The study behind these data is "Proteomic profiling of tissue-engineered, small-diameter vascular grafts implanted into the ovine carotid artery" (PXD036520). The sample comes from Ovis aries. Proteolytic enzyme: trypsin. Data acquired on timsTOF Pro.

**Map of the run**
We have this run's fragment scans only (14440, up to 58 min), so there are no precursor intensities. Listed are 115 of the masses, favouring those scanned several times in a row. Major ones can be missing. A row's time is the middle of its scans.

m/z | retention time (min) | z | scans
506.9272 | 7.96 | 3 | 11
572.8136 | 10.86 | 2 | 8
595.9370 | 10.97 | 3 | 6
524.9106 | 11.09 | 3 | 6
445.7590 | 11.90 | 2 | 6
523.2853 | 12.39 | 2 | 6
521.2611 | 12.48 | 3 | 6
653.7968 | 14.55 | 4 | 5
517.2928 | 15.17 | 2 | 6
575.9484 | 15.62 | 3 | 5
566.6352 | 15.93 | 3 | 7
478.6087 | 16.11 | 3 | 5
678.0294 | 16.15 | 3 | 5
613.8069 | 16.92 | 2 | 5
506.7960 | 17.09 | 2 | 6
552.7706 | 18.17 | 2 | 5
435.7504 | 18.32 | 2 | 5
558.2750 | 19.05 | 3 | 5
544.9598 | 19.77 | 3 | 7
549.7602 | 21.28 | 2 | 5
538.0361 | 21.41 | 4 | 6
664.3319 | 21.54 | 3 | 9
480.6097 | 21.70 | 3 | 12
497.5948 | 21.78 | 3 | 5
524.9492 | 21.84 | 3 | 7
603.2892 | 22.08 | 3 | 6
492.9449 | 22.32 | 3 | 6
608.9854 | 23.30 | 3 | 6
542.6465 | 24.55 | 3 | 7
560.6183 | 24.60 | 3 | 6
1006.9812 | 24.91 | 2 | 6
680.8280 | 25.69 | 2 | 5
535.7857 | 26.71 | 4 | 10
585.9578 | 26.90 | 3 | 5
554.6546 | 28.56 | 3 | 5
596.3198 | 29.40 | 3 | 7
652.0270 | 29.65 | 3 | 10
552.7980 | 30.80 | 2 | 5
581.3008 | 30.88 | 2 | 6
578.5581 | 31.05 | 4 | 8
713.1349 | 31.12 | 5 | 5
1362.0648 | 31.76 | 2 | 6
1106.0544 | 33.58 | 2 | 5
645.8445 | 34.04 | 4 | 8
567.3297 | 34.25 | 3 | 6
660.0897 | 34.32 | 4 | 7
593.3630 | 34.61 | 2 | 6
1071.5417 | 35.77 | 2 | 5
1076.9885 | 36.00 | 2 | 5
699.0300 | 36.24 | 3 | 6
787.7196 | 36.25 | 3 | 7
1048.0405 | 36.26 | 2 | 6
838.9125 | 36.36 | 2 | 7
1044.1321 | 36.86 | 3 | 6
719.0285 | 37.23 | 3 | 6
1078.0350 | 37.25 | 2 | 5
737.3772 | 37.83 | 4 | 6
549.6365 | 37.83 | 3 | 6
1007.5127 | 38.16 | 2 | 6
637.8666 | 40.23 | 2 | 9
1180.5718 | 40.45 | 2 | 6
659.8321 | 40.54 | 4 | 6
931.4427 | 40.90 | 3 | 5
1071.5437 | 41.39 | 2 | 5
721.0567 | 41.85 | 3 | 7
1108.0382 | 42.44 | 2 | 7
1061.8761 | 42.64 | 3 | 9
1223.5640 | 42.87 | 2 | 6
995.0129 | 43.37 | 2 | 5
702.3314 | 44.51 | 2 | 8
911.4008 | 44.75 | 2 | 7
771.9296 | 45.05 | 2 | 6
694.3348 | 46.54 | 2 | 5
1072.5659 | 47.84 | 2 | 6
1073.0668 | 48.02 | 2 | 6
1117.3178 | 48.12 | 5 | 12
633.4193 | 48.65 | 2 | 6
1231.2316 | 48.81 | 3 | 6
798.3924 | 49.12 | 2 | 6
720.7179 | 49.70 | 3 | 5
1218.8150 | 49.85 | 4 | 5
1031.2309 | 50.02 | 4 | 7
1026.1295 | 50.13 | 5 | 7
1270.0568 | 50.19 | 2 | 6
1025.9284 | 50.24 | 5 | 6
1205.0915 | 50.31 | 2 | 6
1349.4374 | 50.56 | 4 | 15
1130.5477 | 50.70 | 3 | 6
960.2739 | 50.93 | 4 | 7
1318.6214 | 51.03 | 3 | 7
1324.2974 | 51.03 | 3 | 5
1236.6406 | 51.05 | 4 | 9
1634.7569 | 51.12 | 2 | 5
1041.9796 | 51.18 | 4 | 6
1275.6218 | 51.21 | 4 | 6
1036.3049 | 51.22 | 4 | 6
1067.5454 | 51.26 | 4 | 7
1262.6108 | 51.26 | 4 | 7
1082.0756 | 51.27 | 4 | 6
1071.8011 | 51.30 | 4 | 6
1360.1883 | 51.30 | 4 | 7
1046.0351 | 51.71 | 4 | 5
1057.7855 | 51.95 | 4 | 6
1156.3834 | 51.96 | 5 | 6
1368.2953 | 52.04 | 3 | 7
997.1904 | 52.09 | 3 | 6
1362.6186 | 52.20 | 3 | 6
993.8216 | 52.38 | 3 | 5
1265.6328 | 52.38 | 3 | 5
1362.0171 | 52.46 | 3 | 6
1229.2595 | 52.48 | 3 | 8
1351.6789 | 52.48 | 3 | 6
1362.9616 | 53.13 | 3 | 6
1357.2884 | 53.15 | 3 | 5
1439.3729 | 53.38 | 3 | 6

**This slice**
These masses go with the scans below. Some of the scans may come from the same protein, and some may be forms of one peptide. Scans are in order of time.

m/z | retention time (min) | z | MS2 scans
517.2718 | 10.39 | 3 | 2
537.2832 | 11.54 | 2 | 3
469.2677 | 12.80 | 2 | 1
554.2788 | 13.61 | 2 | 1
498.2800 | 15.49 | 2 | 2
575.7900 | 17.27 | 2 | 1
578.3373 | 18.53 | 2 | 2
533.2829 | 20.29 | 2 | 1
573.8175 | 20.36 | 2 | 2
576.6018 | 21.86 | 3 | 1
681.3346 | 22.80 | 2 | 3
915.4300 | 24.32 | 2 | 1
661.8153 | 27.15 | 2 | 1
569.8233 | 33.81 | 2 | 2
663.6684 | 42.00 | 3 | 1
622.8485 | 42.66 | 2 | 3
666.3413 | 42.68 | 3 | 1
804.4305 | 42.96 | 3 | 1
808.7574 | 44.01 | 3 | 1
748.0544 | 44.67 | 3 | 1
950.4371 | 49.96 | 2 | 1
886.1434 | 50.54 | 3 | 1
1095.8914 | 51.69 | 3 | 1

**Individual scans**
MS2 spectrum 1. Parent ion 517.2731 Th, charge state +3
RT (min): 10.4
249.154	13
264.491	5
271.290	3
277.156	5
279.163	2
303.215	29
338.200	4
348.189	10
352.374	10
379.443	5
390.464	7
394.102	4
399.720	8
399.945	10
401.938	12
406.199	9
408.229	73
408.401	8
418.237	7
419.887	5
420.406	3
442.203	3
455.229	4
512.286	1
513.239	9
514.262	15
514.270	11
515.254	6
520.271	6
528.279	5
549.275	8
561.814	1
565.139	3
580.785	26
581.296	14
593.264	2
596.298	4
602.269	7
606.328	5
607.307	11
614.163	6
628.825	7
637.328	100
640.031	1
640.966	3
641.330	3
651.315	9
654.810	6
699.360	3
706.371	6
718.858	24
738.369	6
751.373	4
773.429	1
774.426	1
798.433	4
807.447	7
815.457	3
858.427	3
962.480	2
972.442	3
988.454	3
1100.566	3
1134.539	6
Peak assignments: 277.16 is b2; 279.16 is y4-NH3 2+; 303.22 is y2; 399.72 is y7-NH3 2+; 406.20 is int YLE; 408.23 is y7 2+; 418.24 is y3; 513.24 is int PSGRD; 580.79 is y10 2+; 628.83 is y11-NH3 2+; 637.33 is y11 2+; 718.86 is y12 2+; 798.43 is y7-NH3; 815.46 is y7
Best hit: IYLETDPSGRDKR, 99%
Protein: Scinderin (SCIN, A0AC11AS03)

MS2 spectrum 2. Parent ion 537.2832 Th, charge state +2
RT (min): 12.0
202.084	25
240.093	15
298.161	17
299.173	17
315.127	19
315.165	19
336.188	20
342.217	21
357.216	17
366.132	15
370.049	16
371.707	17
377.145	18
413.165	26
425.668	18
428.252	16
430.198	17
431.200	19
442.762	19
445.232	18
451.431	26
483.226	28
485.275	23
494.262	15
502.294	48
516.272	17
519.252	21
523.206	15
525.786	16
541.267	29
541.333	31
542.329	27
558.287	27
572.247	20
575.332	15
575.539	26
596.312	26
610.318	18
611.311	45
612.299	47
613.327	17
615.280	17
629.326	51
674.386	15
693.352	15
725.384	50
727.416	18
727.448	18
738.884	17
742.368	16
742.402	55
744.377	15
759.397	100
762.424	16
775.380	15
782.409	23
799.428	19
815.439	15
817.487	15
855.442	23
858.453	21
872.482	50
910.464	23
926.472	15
Peak assignments: 202.08 is b2; 299.17 is int LGQ; 315.13 is y3-NH3; 315.17 is b3; 371.71 is b7 2+; 413.17 is b4-NH3; 428.25 is int LDKA; 430.20 is b4; 445.23 is y4; 516.27 is y5; 541.27 is b5-NH3; 558.29 is b5; 611.31 is b6-H2O; 612.30 is b6-NH3; 629.33 is b6; 725.38 is b7-NH3; 742.37 is y7-NH3; 742.40 is b7; 759.40 is y7; 782.41 is b8-NH3; 799.43 is b8; 855.44 is y8-NH3; 872.48 is y8; 910.46 is b9-NH3
Best hit: SNLDKALGQQ, 99%
Protein: Isocitrate dehydrogenase [NADP] (JEQ12_007726, A0A6P3EP92)

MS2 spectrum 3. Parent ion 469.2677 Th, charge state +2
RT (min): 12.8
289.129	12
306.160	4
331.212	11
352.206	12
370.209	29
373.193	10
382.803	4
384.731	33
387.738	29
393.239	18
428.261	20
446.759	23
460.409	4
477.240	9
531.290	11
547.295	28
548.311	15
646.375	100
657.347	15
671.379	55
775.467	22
Peak assignments: 289.13 is y2-NH3; 306.16 is y2; 373.19 is int QLM; 387.74 is y6 2+; 547.30 is y4; 646.38 is y5
Best hit: YKVQLMR, 98%
Protein: Lysosomal associated membrane protein 1 (LAMP1, A0AC11DAH8)

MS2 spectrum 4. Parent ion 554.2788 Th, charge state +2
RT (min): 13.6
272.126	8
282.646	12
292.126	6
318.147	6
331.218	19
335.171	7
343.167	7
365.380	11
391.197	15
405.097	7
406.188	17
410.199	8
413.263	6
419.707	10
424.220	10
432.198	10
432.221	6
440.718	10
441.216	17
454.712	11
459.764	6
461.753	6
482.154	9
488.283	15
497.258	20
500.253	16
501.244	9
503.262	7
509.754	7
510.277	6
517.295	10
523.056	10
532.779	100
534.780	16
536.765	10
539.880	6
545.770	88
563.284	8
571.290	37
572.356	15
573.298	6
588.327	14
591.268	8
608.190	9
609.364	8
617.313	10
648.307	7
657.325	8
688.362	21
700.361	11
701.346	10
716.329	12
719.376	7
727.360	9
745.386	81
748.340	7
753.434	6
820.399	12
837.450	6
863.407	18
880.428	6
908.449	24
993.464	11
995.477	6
Peak assignments: 331.22 is y2; 391.20 is b3; 432.20 is y7-NH3 2+; 440.72 is y7 2+; 497.26 is y8 2+; 500.25 is y4-NH3; 545.77 is prec-NH3 2+; 563.28 is a5; 571.29 is y5-NH3; 588.33 is y5; 591.27 is b5; 648.31 is b6; 863.41 is y7-NH3; 880.43 is y7
Best hit: [Carbamyl]-ALYEAGERR, 85%; or another sequence or form, 15%
Protein: Annexin A1 (ANXA1, A0AC11BLS4)

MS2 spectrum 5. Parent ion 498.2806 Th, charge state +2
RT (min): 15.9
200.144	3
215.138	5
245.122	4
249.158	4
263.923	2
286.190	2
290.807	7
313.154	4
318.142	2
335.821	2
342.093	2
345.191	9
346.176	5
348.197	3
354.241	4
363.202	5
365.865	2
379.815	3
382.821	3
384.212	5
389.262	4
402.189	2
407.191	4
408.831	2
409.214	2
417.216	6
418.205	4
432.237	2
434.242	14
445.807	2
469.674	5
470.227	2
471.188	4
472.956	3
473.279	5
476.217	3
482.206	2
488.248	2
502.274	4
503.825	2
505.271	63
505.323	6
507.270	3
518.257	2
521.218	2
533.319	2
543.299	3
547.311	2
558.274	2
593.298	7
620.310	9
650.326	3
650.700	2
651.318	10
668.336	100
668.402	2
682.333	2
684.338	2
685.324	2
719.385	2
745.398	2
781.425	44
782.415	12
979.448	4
Peak assignments: -
Best hit: none found

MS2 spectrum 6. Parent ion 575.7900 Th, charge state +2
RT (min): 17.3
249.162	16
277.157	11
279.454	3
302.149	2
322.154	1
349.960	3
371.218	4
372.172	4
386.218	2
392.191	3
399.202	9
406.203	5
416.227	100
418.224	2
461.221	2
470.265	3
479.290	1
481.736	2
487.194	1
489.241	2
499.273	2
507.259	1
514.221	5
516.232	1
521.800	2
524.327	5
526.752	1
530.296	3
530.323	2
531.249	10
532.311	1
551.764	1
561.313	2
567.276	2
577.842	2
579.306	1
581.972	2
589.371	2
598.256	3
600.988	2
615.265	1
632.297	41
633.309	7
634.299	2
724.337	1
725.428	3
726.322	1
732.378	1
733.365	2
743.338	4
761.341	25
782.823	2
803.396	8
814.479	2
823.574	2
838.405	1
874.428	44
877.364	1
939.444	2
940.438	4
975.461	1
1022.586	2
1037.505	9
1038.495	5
Peak assignments: 249.16 is a2; 277.16 is b2; 302.15 is y3-NH3; 372.17 is y7-H2O 2+; 399.20 is y4-NH3; 416.23 is y4; 514.22 is y5-NH3; 531.25 is y5; 567.28 is prec-NH3 2+; 615.27 is y6-NH3; 632.30 is y6; 743.34 is y7-H2O; 761.34 is y7; 874.43 is y8; 1037.51 is y9
Best hit: IYLETDPSGR, 99%
Protein: Scinderin (SCIN, A0AC11AS03)

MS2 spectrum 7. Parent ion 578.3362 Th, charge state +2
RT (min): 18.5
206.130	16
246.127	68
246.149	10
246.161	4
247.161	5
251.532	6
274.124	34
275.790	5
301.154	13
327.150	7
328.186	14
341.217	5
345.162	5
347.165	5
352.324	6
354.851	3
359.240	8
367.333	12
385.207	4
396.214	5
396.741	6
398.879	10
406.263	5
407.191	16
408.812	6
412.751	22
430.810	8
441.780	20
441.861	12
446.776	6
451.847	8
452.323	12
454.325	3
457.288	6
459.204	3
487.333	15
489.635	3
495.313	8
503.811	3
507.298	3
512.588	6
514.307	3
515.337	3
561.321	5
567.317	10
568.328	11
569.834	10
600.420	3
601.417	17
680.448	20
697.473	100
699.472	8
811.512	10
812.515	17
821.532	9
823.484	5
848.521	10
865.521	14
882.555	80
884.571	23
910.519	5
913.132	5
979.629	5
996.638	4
Peak assignments: 246.13 is a2; 274.12 is b2; 327.15 is b3-H2O; 345.16 is b3; 359.24 is y3; 406.26 is y7 2+; 441.78 is y8 2+; 452.32 is int PIKL; 459.20 is b4; 487.33 is y4; 569.83 is prec-NH3 2+; 600.42 is y5; 680.45 is y6-NH3; 697.47 is y6; 811.51 is y7; 865.52 is y8-NH3; 882.56 is y8; 910.52 is b8
Best hit: C[Carbamidomethyl]IANPIKLAR, 99%
Protein: Isoaspartyl peptidase/L-asparaginase (JEQ12_011131, A0A835ZXD8)

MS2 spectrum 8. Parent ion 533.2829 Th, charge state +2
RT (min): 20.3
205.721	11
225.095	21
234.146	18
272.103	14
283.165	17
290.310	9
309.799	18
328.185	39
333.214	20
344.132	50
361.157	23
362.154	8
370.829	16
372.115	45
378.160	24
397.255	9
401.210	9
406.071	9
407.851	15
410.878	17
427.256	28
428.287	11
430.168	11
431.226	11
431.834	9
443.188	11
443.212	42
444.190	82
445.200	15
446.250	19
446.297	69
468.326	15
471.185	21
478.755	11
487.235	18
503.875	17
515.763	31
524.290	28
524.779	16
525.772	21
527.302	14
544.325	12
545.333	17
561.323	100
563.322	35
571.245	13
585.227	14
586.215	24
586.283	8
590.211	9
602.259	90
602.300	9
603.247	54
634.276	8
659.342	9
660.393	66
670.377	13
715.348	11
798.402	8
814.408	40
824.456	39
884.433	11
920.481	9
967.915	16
Peak assignments: 225.10 is b2-H2O; 234.15 is y2; 328.19 is int VDL; 333.21 is y3; 427.26 is int VDLV; 428.29 is y4-H2O; 446.30 is y4; 487.24 is b4-H2O; 524.78 is prec-NH3 2+; 561.32 is y5; 602.26 is b5-H2O; 603.25 is b5-NH3; 660.39 is y6; 715.35 is b6-H2O; 814.41 is b7-H2O; 920.48 is y8-NH3
Best hit: QNYVDLVSK, 99%
Protein: Enoyl-CoA delta isomerase 2 (ECI2, A0AC11DX75)

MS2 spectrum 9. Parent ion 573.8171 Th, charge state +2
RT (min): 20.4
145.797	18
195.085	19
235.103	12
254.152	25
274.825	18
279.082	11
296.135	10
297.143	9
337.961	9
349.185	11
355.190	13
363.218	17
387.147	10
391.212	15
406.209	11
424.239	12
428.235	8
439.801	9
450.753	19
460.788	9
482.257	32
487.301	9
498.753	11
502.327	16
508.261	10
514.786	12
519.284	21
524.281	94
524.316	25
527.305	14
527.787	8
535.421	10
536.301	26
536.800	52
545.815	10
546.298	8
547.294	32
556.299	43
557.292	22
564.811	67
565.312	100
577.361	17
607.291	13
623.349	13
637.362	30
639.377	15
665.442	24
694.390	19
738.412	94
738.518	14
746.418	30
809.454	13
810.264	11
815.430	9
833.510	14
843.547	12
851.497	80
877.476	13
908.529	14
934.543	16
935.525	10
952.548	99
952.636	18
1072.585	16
Peak assignments: 195.09 is b2; 296.14 is b3; 391.21 is b4-H2O; 406.21 is y3-NH3; 524.28 is y4; 536.30 is y9-H2O 2+; 536.80 is y9-NH3 2+; 564.81 is prec-H2O 2+; 565.31 is prec-NH3 2+; 623.35 is b6; 637.36 is y5; 738.41 is y6; 851.50 is y7; 934.54 is y8-H2O; 935.53 is y8-NH3; 952.55 is y8; 1072.59 is y9-NH3
Best hit: GHTLTLTFTR, 99%
Protein: Lysosomal associated membrane protein 1 (LAMP1, A0AC11DAH8)

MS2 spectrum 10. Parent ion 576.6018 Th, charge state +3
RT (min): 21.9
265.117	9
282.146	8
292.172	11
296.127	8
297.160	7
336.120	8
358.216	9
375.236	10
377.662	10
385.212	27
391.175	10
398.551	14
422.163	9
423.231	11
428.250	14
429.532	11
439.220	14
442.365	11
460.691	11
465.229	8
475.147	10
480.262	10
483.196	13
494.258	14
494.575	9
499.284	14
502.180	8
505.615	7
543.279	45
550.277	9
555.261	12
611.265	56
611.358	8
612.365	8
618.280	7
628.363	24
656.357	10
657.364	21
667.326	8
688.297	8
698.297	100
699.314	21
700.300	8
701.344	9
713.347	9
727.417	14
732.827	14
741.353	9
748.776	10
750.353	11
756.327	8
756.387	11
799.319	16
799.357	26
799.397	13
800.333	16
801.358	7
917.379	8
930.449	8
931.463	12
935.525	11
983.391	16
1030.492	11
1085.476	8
Peak assignments: 282.15 is b3-H2O; 336.12 is int GDY; 391.18 is y7-H2O 2+; 428.25 is b4; 439.22 is y3; 465.23 is b9 2+; 543.28 is b5; 550.28 is b11-H2O 2+; 611.27 is y5; 628.36 is a6; 656.36 is b6; 698.30 is y6; 741.35 is y14-H2O 2+; 750.35 is y14 2+; 799.36 is y7; 983.39 is y9-H2O; 1030.49 is b10
Best hit: DLAKDIASDTSGDYEK, 99%
Protein: Annexin A1 (ANXA1, A0AC11BLS4)

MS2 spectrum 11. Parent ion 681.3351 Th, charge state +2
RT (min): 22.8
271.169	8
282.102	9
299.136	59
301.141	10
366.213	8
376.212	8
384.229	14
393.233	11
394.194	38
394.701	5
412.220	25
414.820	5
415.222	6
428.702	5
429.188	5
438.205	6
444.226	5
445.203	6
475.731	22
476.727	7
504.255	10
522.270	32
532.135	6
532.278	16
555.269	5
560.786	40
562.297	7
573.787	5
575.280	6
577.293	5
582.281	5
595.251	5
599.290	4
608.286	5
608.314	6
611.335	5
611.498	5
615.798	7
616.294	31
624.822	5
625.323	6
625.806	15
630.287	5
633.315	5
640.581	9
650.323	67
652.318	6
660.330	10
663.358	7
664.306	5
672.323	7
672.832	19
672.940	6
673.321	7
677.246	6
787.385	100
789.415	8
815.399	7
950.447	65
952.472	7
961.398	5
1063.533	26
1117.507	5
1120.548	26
Peak assignments: 299.14 is b3; 394.19 is y6 2+; 412.22 is b4; 429.19 is int YHQ; 475.73 is y7 2+; 504.26 is y4-H2O; 522.27 is y4; 532.28 is y8 2+; 560.79 is y9 2+; 575.28 is b5; 615.80 is y10-H2O 2+; 616.29 is y10-NH3 2+; 650.32 is y5; 672.32 is prec-H2O 2+; 672.83 is prec-NH3 2+; 787.39 is y6; 950.45 is y7; 1063.53 is y8; 1120.55 is y9
Best hit: [Acetyl]-AQGLYHQEFAR, 99%
Protein: Scinderin (SCIN, A0AC11AS03)

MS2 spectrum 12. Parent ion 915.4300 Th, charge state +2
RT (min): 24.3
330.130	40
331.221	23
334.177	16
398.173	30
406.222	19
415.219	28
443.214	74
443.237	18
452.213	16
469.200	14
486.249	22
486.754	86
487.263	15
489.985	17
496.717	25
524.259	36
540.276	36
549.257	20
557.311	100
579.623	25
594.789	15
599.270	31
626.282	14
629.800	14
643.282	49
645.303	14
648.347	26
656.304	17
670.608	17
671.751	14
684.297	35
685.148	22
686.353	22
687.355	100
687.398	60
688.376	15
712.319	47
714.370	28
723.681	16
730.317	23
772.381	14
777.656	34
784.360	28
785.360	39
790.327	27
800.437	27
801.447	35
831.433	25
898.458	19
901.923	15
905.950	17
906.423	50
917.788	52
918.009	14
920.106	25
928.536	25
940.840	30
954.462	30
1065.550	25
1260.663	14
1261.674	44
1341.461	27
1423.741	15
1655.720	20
Peak assignments: 330.13 is b3; 331.22 is y2; 415.22 is a4; 443.21 is b4; 443.24 is y3-NH3; 486.25 is y8 2+; 540.28 is y4-NH3; 557.31 is y4; 629.80 is y11 2+; 643.28 is b6; 686.35 is y5; 712.32 is b7-H2O; 730.32 is b7; 784.36 is y6-NH3; 906.42 is prec-H2O 2+; 954.46 is y8-NH3; 1655.72 is b15
Best hit: [Acetyl]-SAELEASEGLDEPERR, 99%
Protein: Heme oxygenase 2 (HMOX2, A0AC11CS29)

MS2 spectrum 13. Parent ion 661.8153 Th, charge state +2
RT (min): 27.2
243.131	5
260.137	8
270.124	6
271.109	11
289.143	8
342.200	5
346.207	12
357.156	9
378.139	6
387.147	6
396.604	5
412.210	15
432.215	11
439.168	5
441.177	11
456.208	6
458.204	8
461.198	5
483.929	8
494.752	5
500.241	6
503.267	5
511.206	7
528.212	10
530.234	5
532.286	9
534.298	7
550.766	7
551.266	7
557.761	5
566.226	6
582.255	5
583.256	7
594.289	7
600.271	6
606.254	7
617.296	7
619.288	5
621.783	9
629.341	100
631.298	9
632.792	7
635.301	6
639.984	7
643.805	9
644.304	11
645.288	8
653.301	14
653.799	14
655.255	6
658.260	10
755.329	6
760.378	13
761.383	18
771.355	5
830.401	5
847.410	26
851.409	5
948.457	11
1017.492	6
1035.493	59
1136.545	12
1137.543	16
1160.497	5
Peak assignments: 260.14 is a2; 270.12 is b2-H2O; 346.21 is y4; 357.16 is b3-H2O; 458.20 is b4-H2O; 532.29 is y5; 629.34 is y6; 653.30 is prec-NH3 2+; 653.80 is prec-NH3 2+ M+1; 760.38 is y7; 847.41 is y8; 948.46 is y9; 1035.49 is y10; 1136.55 is y11; 1137.54 is y11 M+1
Best hit: WTSTSMPWGAAK, 99%
Protein: Isoaspartyl peptidase/L-asparaginase (JEQ12_011131, A0A835ZXD8)

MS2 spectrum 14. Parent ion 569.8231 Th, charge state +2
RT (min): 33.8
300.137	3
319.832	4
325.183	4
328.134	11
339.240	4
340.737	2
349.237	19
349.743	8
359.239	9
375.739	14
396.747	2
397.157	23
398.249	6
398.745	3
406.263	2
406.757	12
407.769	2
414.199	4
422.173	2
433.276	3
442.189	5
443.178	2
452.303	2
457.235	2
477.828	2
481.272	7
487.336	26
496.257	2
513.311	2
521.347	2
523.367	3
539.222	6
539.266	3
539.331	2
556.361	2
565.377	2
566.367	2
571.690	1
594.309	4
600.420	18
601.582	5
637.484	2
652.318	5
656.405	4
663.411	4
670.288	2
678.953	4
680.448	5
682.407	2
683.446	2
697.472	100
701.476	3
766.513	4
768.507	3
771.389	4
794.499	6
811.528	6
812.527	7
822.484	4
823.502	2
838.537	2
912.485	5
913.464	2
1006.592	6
Relative to scan 7, the neutral mass is about 17.03 Da lighter. Shared peaks include scan 7's y3, y4, y5, y6, y7 and y7 2+. Moved by the same mass: that scan's b3 to 328.13.
Peak assignments: 300.14 is a3; 328.13 is b3; 339.24 is int PIK; 349.24 is y6 2+; 359.24 is y3; 406.26 is y7 2+; 487.34 is y4; 539.22 is b5; 600.42 is y5; 652.32 is b6; 680.45 is y6-NH3; 697.47 is y6; 794.50 is y7-NH3; 811.53 is y7
Best hit: C[Pyro-carbamidomethyl]IANPIKLAR, 65%; or another sequence or form, 35%
Protein: Isoaspartyl peptidase/L-asparaginase (JEQ12_011131, A0A835ZXD8), if the peptide is right

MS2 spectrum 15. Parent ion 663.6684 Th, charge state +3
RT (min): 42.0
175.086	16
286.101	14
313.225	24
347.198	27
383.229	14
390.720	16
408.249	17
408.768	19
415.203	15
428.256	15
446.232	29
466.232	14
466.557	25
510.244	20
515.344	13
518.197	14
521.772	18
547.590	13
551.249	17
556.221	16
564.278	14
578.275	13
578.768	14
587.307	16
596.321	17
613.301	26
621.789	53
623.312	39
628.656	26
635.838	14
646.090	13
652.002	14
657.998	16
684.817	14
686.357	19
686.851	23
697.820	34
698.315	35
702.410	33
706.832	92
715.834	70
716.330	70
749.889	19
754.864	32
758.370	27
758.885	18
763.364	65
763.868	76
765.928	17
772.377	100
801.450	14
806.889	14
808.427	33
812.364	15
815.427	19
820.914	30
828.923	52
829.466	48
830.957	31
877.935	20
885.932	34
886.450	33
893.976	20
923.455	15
Peak assignments: 428.26 is y4-H2O; 564.28 is b11 2+; 621.79 is b12 2+; 658.00 is prec-NH3 3+; 706.83 is b14-H2O 2+; 715.83 is b14 2+; 716.33 is b14 2+ M+1; 763.36 is b15-H2O 2+; 763.87 is b15-NH3 2+; 772.38 is b15 2+; 808.43 is b8; 828.92 is b16 2+; 885.93 is b17 2+; 923.46 is b9
Best hit: DGKLHSGIDFGDTSIINLS, 90%
Protein: Isoaspartyl peptidase/L-asparaginase (JEQ12_011131, A0A835ZXD8)

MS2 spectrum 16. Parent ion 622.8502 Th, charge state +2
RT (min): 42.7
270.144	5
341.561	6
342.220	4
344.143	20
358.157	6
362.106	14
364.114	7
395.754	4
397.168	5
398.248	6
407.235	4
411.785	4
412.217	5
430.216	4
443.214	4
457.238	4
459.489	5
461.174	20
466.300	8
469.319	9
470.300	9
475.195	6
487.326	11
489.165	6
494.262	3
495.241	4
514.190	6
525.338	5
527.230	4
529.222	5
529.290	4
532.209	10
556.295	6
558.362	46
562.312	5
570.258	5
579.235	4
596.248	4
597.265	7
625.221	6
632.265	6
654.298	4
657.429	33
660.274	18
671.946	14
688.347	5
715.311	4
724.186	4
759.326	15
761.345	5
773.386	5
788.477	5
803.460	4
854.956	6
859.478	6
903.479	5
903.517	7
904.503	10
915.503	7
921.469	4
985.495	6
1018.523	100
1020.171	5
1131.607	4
Peak assignments: 344.14 is int IDD; 457.24 is b4; 470.30 is y4-NH3; 487.33 is y4; 558.36 is y5; 570.26 is b5-H2O; 657.43 is y6; 788.48 is y7; 903.48 is y8; 985.50 is b9; 1018.52 is y9; 1131.61 is y10
Best hit: LIDDMVAQVLK, 99%
Protein: Isocitrate dehydrogenase [NADP] (JEQ12_007726, A0A6P3EP92)

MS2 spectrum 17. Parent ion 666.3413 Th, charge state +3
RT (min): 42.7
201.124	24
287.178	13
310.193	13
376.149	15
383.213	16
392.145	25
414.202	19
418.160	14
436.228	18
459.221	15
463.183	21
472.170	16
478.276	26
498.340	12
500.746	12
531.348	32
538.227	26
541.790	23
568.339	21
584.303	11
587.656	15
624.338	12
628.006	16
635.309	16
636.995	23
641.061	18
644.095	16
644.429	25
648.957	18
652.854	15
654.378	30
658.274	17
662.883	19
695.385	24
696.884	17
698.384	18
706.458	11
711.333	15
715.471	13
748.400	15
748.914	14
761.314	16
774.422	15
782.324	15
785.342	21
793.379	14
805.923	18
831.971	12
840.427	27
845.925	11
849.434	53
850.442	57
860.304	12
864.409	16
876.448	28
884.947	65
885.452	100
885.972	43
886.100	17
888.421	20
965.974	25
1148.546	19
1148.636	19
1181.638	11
Peak assignments: 201.12 is a2; 531.35 is y5; 568.34 is y10 2+; 644.43 is y6; 715.47 is y7; 748.40 is y14 2+; 805.92 is y15 2+; 840.43 is y16-H2O 2+; 849.43 is y16 2+; 876.45 is y17-NH3 2+; 884.95 is y17 2+; 885.45 is y17 2+ M+1
Best hit: DIASDTSGDYEKALLSLAK, 90%
Protein: Annexin A1 (ANXA1, A0AC11BLS4)

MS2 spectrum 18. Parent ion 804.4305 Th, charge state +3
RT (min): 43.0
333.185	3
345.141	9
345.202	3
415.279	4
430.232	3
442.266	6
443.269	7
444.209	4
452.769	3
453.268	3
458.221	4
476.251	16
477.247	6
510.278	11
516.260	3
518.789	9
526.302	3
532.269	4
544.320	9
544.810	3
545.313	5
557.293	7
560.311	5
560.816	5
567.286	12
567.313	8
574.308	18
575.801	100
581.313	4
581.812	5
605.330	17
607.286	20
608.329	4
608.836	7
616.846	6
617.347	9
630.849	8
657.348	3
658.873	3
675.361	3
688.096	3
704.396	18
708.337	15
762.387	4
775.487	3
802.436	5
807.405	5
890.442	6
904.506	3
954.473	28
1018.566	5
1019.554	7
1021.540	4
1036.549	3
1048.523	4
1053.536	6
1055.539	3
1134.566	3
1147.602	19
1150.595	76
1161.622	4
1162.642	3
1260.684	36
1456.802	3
Peak assignments: -
Best hit: no reliable match

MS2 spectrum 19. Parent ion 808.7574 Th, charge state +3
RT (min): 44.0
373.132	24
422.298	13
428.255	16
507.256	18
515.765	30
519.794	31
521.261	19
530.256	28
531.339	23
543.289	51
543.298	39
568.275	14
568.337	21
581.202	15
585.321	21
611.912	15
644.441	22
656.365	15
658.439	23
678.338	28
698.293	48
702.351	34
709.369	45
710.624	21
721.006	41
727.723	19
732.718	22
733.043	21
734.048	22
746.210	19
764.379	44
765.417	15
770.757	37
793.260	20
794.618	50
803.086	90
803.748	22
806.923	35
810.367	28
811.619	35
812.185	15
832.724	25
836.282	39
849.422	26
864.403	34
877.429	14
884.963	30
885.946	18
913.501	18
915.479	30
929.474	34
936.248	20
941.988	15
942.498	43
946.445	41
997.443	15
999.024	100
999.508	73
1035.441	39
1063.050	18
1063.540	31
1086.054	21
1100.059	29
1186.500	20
Relative to scan 17, this peptide measures about 427.25 Da heavier. The peaks in common include scan 17's y6, y10 2+, y16 2+ and y17 2+.
Peak assignments: 422.30 is y8 2+; 428.26 is b4; 507.26 is b10-NH3 2+; 515.77 is b10 2+; 543.29 is b5; 568.34 is y10 2+; 644.44 is y6; 656.37 is b6; 803.09 is prec-NH3 3+; 849.42 is y16 2+; 884.96 is y17 2+; 929.47 is b9; 999.02 is y19 2+; 1063.05 is y20 2+
Best hit: DLAKDIASDTSGDYEKALLSLAK, 90%
Protein: Annexin A1 (ANXA1, A0AC11BLS4)

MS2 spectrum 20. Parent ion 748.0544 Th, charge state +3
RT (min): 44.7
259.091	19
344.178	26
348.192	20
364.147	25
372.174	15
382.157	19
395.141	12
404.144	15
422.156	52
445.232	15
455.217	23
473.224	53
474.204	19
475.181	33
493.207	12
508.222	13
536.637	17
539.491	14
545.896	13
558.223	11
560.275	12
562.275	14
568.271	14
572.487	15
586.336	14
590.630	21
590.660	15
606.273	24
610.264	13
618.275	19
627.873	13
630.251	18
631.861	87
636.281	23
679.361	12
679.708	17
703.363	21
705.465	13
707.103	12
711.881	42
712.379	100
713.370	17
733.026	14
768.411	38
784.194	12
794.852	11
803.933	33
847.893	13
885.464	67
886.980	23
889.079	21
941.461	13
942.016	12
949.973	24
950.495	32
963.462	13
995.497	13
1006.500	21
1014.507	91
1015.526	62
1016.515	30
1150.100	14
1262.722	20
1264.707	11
Peak assignments: 344.18 is b3; 348.19 is int YAI; 364.15 is int EYA; 372.17 is int IEE; 404.14 is int EEY-H2O; 422.16 is int EEY; 445.23 is a4; 455.22 is b4-H2O; 473.22 is b4; 508.22 is int YAIC[Carbamidomethyl]; 618.28 is b5-H2O; 631.86 is y12 2+; 636.28 is b5; 703.36 is y13-NH3 2+; 711.88 is y13 2+; 768.41 is y14 2+; 803.93 is y15 2+; 885.46 is y16 2+; 941.46 is y17-NH3 2+; 949.97 is y17 2+; 963.46 is b17 2+; 1014.51 is y18 2+; 1262.72 is y12
Best hit: TIEEYAIC[Carbamidomethyl]PDLHVDLGVLGK, 90%
Protein: Phosphoglucomutase-1 (JEQ12_000415, A0A836AD08)

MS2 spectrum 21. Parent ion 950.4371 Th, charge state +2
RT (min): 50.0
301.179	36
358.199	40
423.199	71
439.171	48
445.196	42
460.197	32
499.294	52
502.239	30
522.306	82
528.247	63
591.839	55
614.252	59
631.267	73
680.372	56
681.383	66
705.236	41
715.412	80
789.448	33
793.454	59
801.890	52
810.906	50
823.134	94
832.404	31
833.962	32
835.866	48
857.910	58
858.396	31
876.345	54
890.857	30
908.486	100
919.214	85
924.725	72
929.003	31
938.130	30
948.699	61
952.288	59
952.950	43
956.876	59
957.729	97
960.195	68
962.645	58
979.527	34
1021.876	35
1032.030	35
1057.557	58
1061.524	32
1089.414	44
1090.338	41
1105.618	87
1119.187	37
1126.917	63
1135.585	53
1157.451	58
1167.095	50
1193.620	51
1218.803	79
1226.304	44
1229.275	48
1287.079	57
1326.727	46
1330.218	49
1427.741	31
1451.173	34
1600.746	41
Peak assignments: 502.24 is b4; 522.31 is y4; 631.27 is b5; 680.37 is y6; 793.45 is y7; 1089.41 is b9-H2O
Best hit: WLSDEC[Carbamidomethyl]MNAIASFLSR, 90%
Protein: Enoyl-CoA delta isomerase 2 (ECI2, A0AC11DX75)

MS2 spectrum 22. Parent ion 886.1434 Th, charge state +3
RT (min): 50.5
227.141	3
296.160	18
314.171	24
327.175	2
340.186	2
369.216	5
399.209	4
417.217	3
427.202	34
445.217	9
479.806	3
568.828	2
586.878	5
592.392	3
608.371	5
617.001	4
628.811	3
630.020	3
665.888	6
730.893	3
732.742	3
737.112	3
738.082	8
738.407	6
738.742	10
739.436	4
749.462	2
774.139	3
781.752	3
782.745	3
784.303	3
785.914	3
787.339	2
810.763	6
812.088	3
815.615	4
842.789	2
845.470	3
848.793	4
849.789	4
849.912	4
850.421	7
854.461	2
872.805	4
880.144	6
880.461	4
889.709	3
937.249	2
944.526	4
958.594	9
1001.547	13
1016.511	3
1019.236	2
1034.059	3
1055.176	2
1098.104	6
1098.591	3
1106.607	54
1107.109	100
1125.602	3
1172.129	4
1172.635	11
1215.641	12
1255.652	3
Peak assignments: -
Best hit: unidentified

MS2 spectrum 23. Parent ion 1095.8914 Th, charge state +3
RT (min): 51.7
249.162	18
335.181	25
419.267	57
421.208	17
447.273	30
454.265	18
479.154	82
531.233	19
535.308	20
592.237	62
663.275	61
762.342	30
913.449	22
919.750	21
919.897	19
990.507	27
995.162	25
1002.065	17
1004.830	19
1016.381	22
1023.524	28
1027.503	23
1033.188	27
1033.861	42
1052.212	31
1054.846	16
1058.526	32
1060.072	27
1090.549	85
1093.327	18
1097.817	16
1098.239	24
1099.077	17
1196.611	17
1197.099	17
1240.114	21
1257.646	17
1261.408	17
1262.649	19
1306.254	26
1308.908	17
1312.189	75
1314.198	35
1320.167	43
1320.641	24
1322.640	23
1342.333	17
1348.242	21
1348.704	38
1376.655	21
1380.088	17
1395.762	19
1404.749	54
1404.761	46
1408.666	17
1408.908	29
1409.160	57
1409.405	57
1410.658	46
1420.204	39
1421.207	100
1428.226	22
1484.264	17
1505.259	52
Peak assignments: 249.16 is a2; 421.21 is int YEK; 479.15 is y4; 592.24 is y5; 663.28 is y6; 762.34 is y7; 1027.50 is y18 2+; 1197.10 is b21-H2O 2+; 1240.11 is y22 2+; 1262.65 is b22 2+; 1312.19 is b23 2+; 1376.66 is y24 2+; 1420.20 is y25 2+; 1484.26 is b26 2+; 1505.26 is y27 2+
Best hit: LYGISLC[Carbamidomethyl]QAILDETKGDYEKILVALC[Carbamidomethyl]EGN, 90%
Protein: Annexin A1 (ANXA1, A0AC11BLS4)

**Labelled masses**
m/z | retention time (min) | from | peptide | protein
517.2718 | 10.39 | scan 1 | IYLETDPSGRDKR | SCIN
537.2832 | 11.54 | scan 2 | SNLDKALGQQ | Isocitrate dehydrogenase [NADP] (A0A6P3EP92)
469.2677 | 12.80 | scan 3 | YKVQLMR | LAMP1
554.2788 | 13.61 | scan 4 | [Carbamyl]-ALYEAGERR | ANXA1
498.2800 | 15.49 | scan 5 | unknown | -
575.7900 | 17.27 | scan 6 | IYLETDPSGR | SCIN
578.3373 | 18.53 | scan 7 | C[Carbamidomethyl]IANPIKLAR | Isoaspartyl peptidase/L-asparaginase (A0A835ZXD8)
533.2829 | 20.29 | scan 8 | QNYVDLVSK | ECI2
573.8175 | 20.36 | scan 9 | GHTLTLTFTR | LAMP1
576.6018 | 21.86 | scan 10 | DLAKDIASDTSGDYEK | ANXA1
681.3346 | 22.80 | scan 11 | [Acetyl]-AQGLYHQEFAR | SCIN
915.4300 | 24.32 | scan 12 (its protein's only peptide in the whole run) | [Acetyl]-SAELEASEGLDEPERR | HMOX2 (rests on one peptide)
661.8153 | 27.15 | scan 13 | WTSTSMPWGAAK | Isoaspartyl peptidase/L-asparaginase (A0A835ZXD8)
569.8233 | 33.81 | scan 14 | C[Pyro-carbamidomethyl]IANPIKLAR (uncertain) | Isoaspartyl peptidase/L-asparaginase (A0A835ZXD8), if the peptide is right
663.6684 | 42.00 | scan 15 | DGKLHSGIDFGDTSIINLS | Isoaspartyl peptidase/L-asparaginase (A0A835ZXD8)
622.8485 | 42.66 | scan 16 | LIDDMVAQVLK | Isocitrate dehydrogenase [NADP] (A0A6P3EP92)
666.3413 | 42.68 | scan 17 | DIASDTSGDYEKALLSLAK | ANXA1
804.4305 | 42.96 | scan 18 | unknown | -
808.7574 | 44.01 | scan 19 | DLAKDIASDTSGDYEKALLSLAK | ANXA1
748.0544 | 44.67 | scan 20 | TIEEYAIC[Carbamidomethyl]PDLHVDLGVLGK | Phosphoglucomutase-1 (A0A836AD08)
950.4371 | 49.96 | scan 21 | WLSDEC[Carbamidomethyl]MNAIASFLSR | ECI2
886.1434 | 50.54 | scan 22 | unknown | -
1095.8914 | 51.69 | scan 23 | LYGISLC[Carbamidomethyl]QAILDETKGDYEKILVALC[Carbamidomethyl]EGN | ANXA1

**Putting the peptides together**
- Scans 1, 6 and 11: 3 peptides of Scinderin (SCIN, A0AC11AS03). These scans cover residues 2-12 and 676-688 of its 715 residues.
- Scans 2 and 16: 2 peptides of Isocitrate dehydrogenase [NADP] (JEQ12_007726, A0A6P3EP92). These scans cover residues 289-299 and 443-452 of its 452 residues.
- Scans 3 and 9: 2 peptides of Lysosomal associated membrane protein 1 (LAMP1, A0AC11DAH8). These scans cover residues 103-112 and 117-123 of its 419 residues.
- Scans 4, 10, 17, 19 and 23: 5 peptides of Annexin A1 (ANXA1, A0AC11BLS4). These scans cover residues 163-185, 205-213 and 318-346 of its 346 residues.
- Scans 7, 13 and 15: 3 peptides of Isoaspartyl peptidase/L-asparaginase (JEQ12_011131, A0A835ZXD8). These scans cover residues 98-107 and 279-309 of its 309 residues. Scan 14 may belong here too.
- Scans 8 and 21: 2 peptides of Enoyl-CoA delta isomerase 2 (ECI2, A0AC11DX75). These scans cover residues 108-116 and 395-410 of its 414 residues.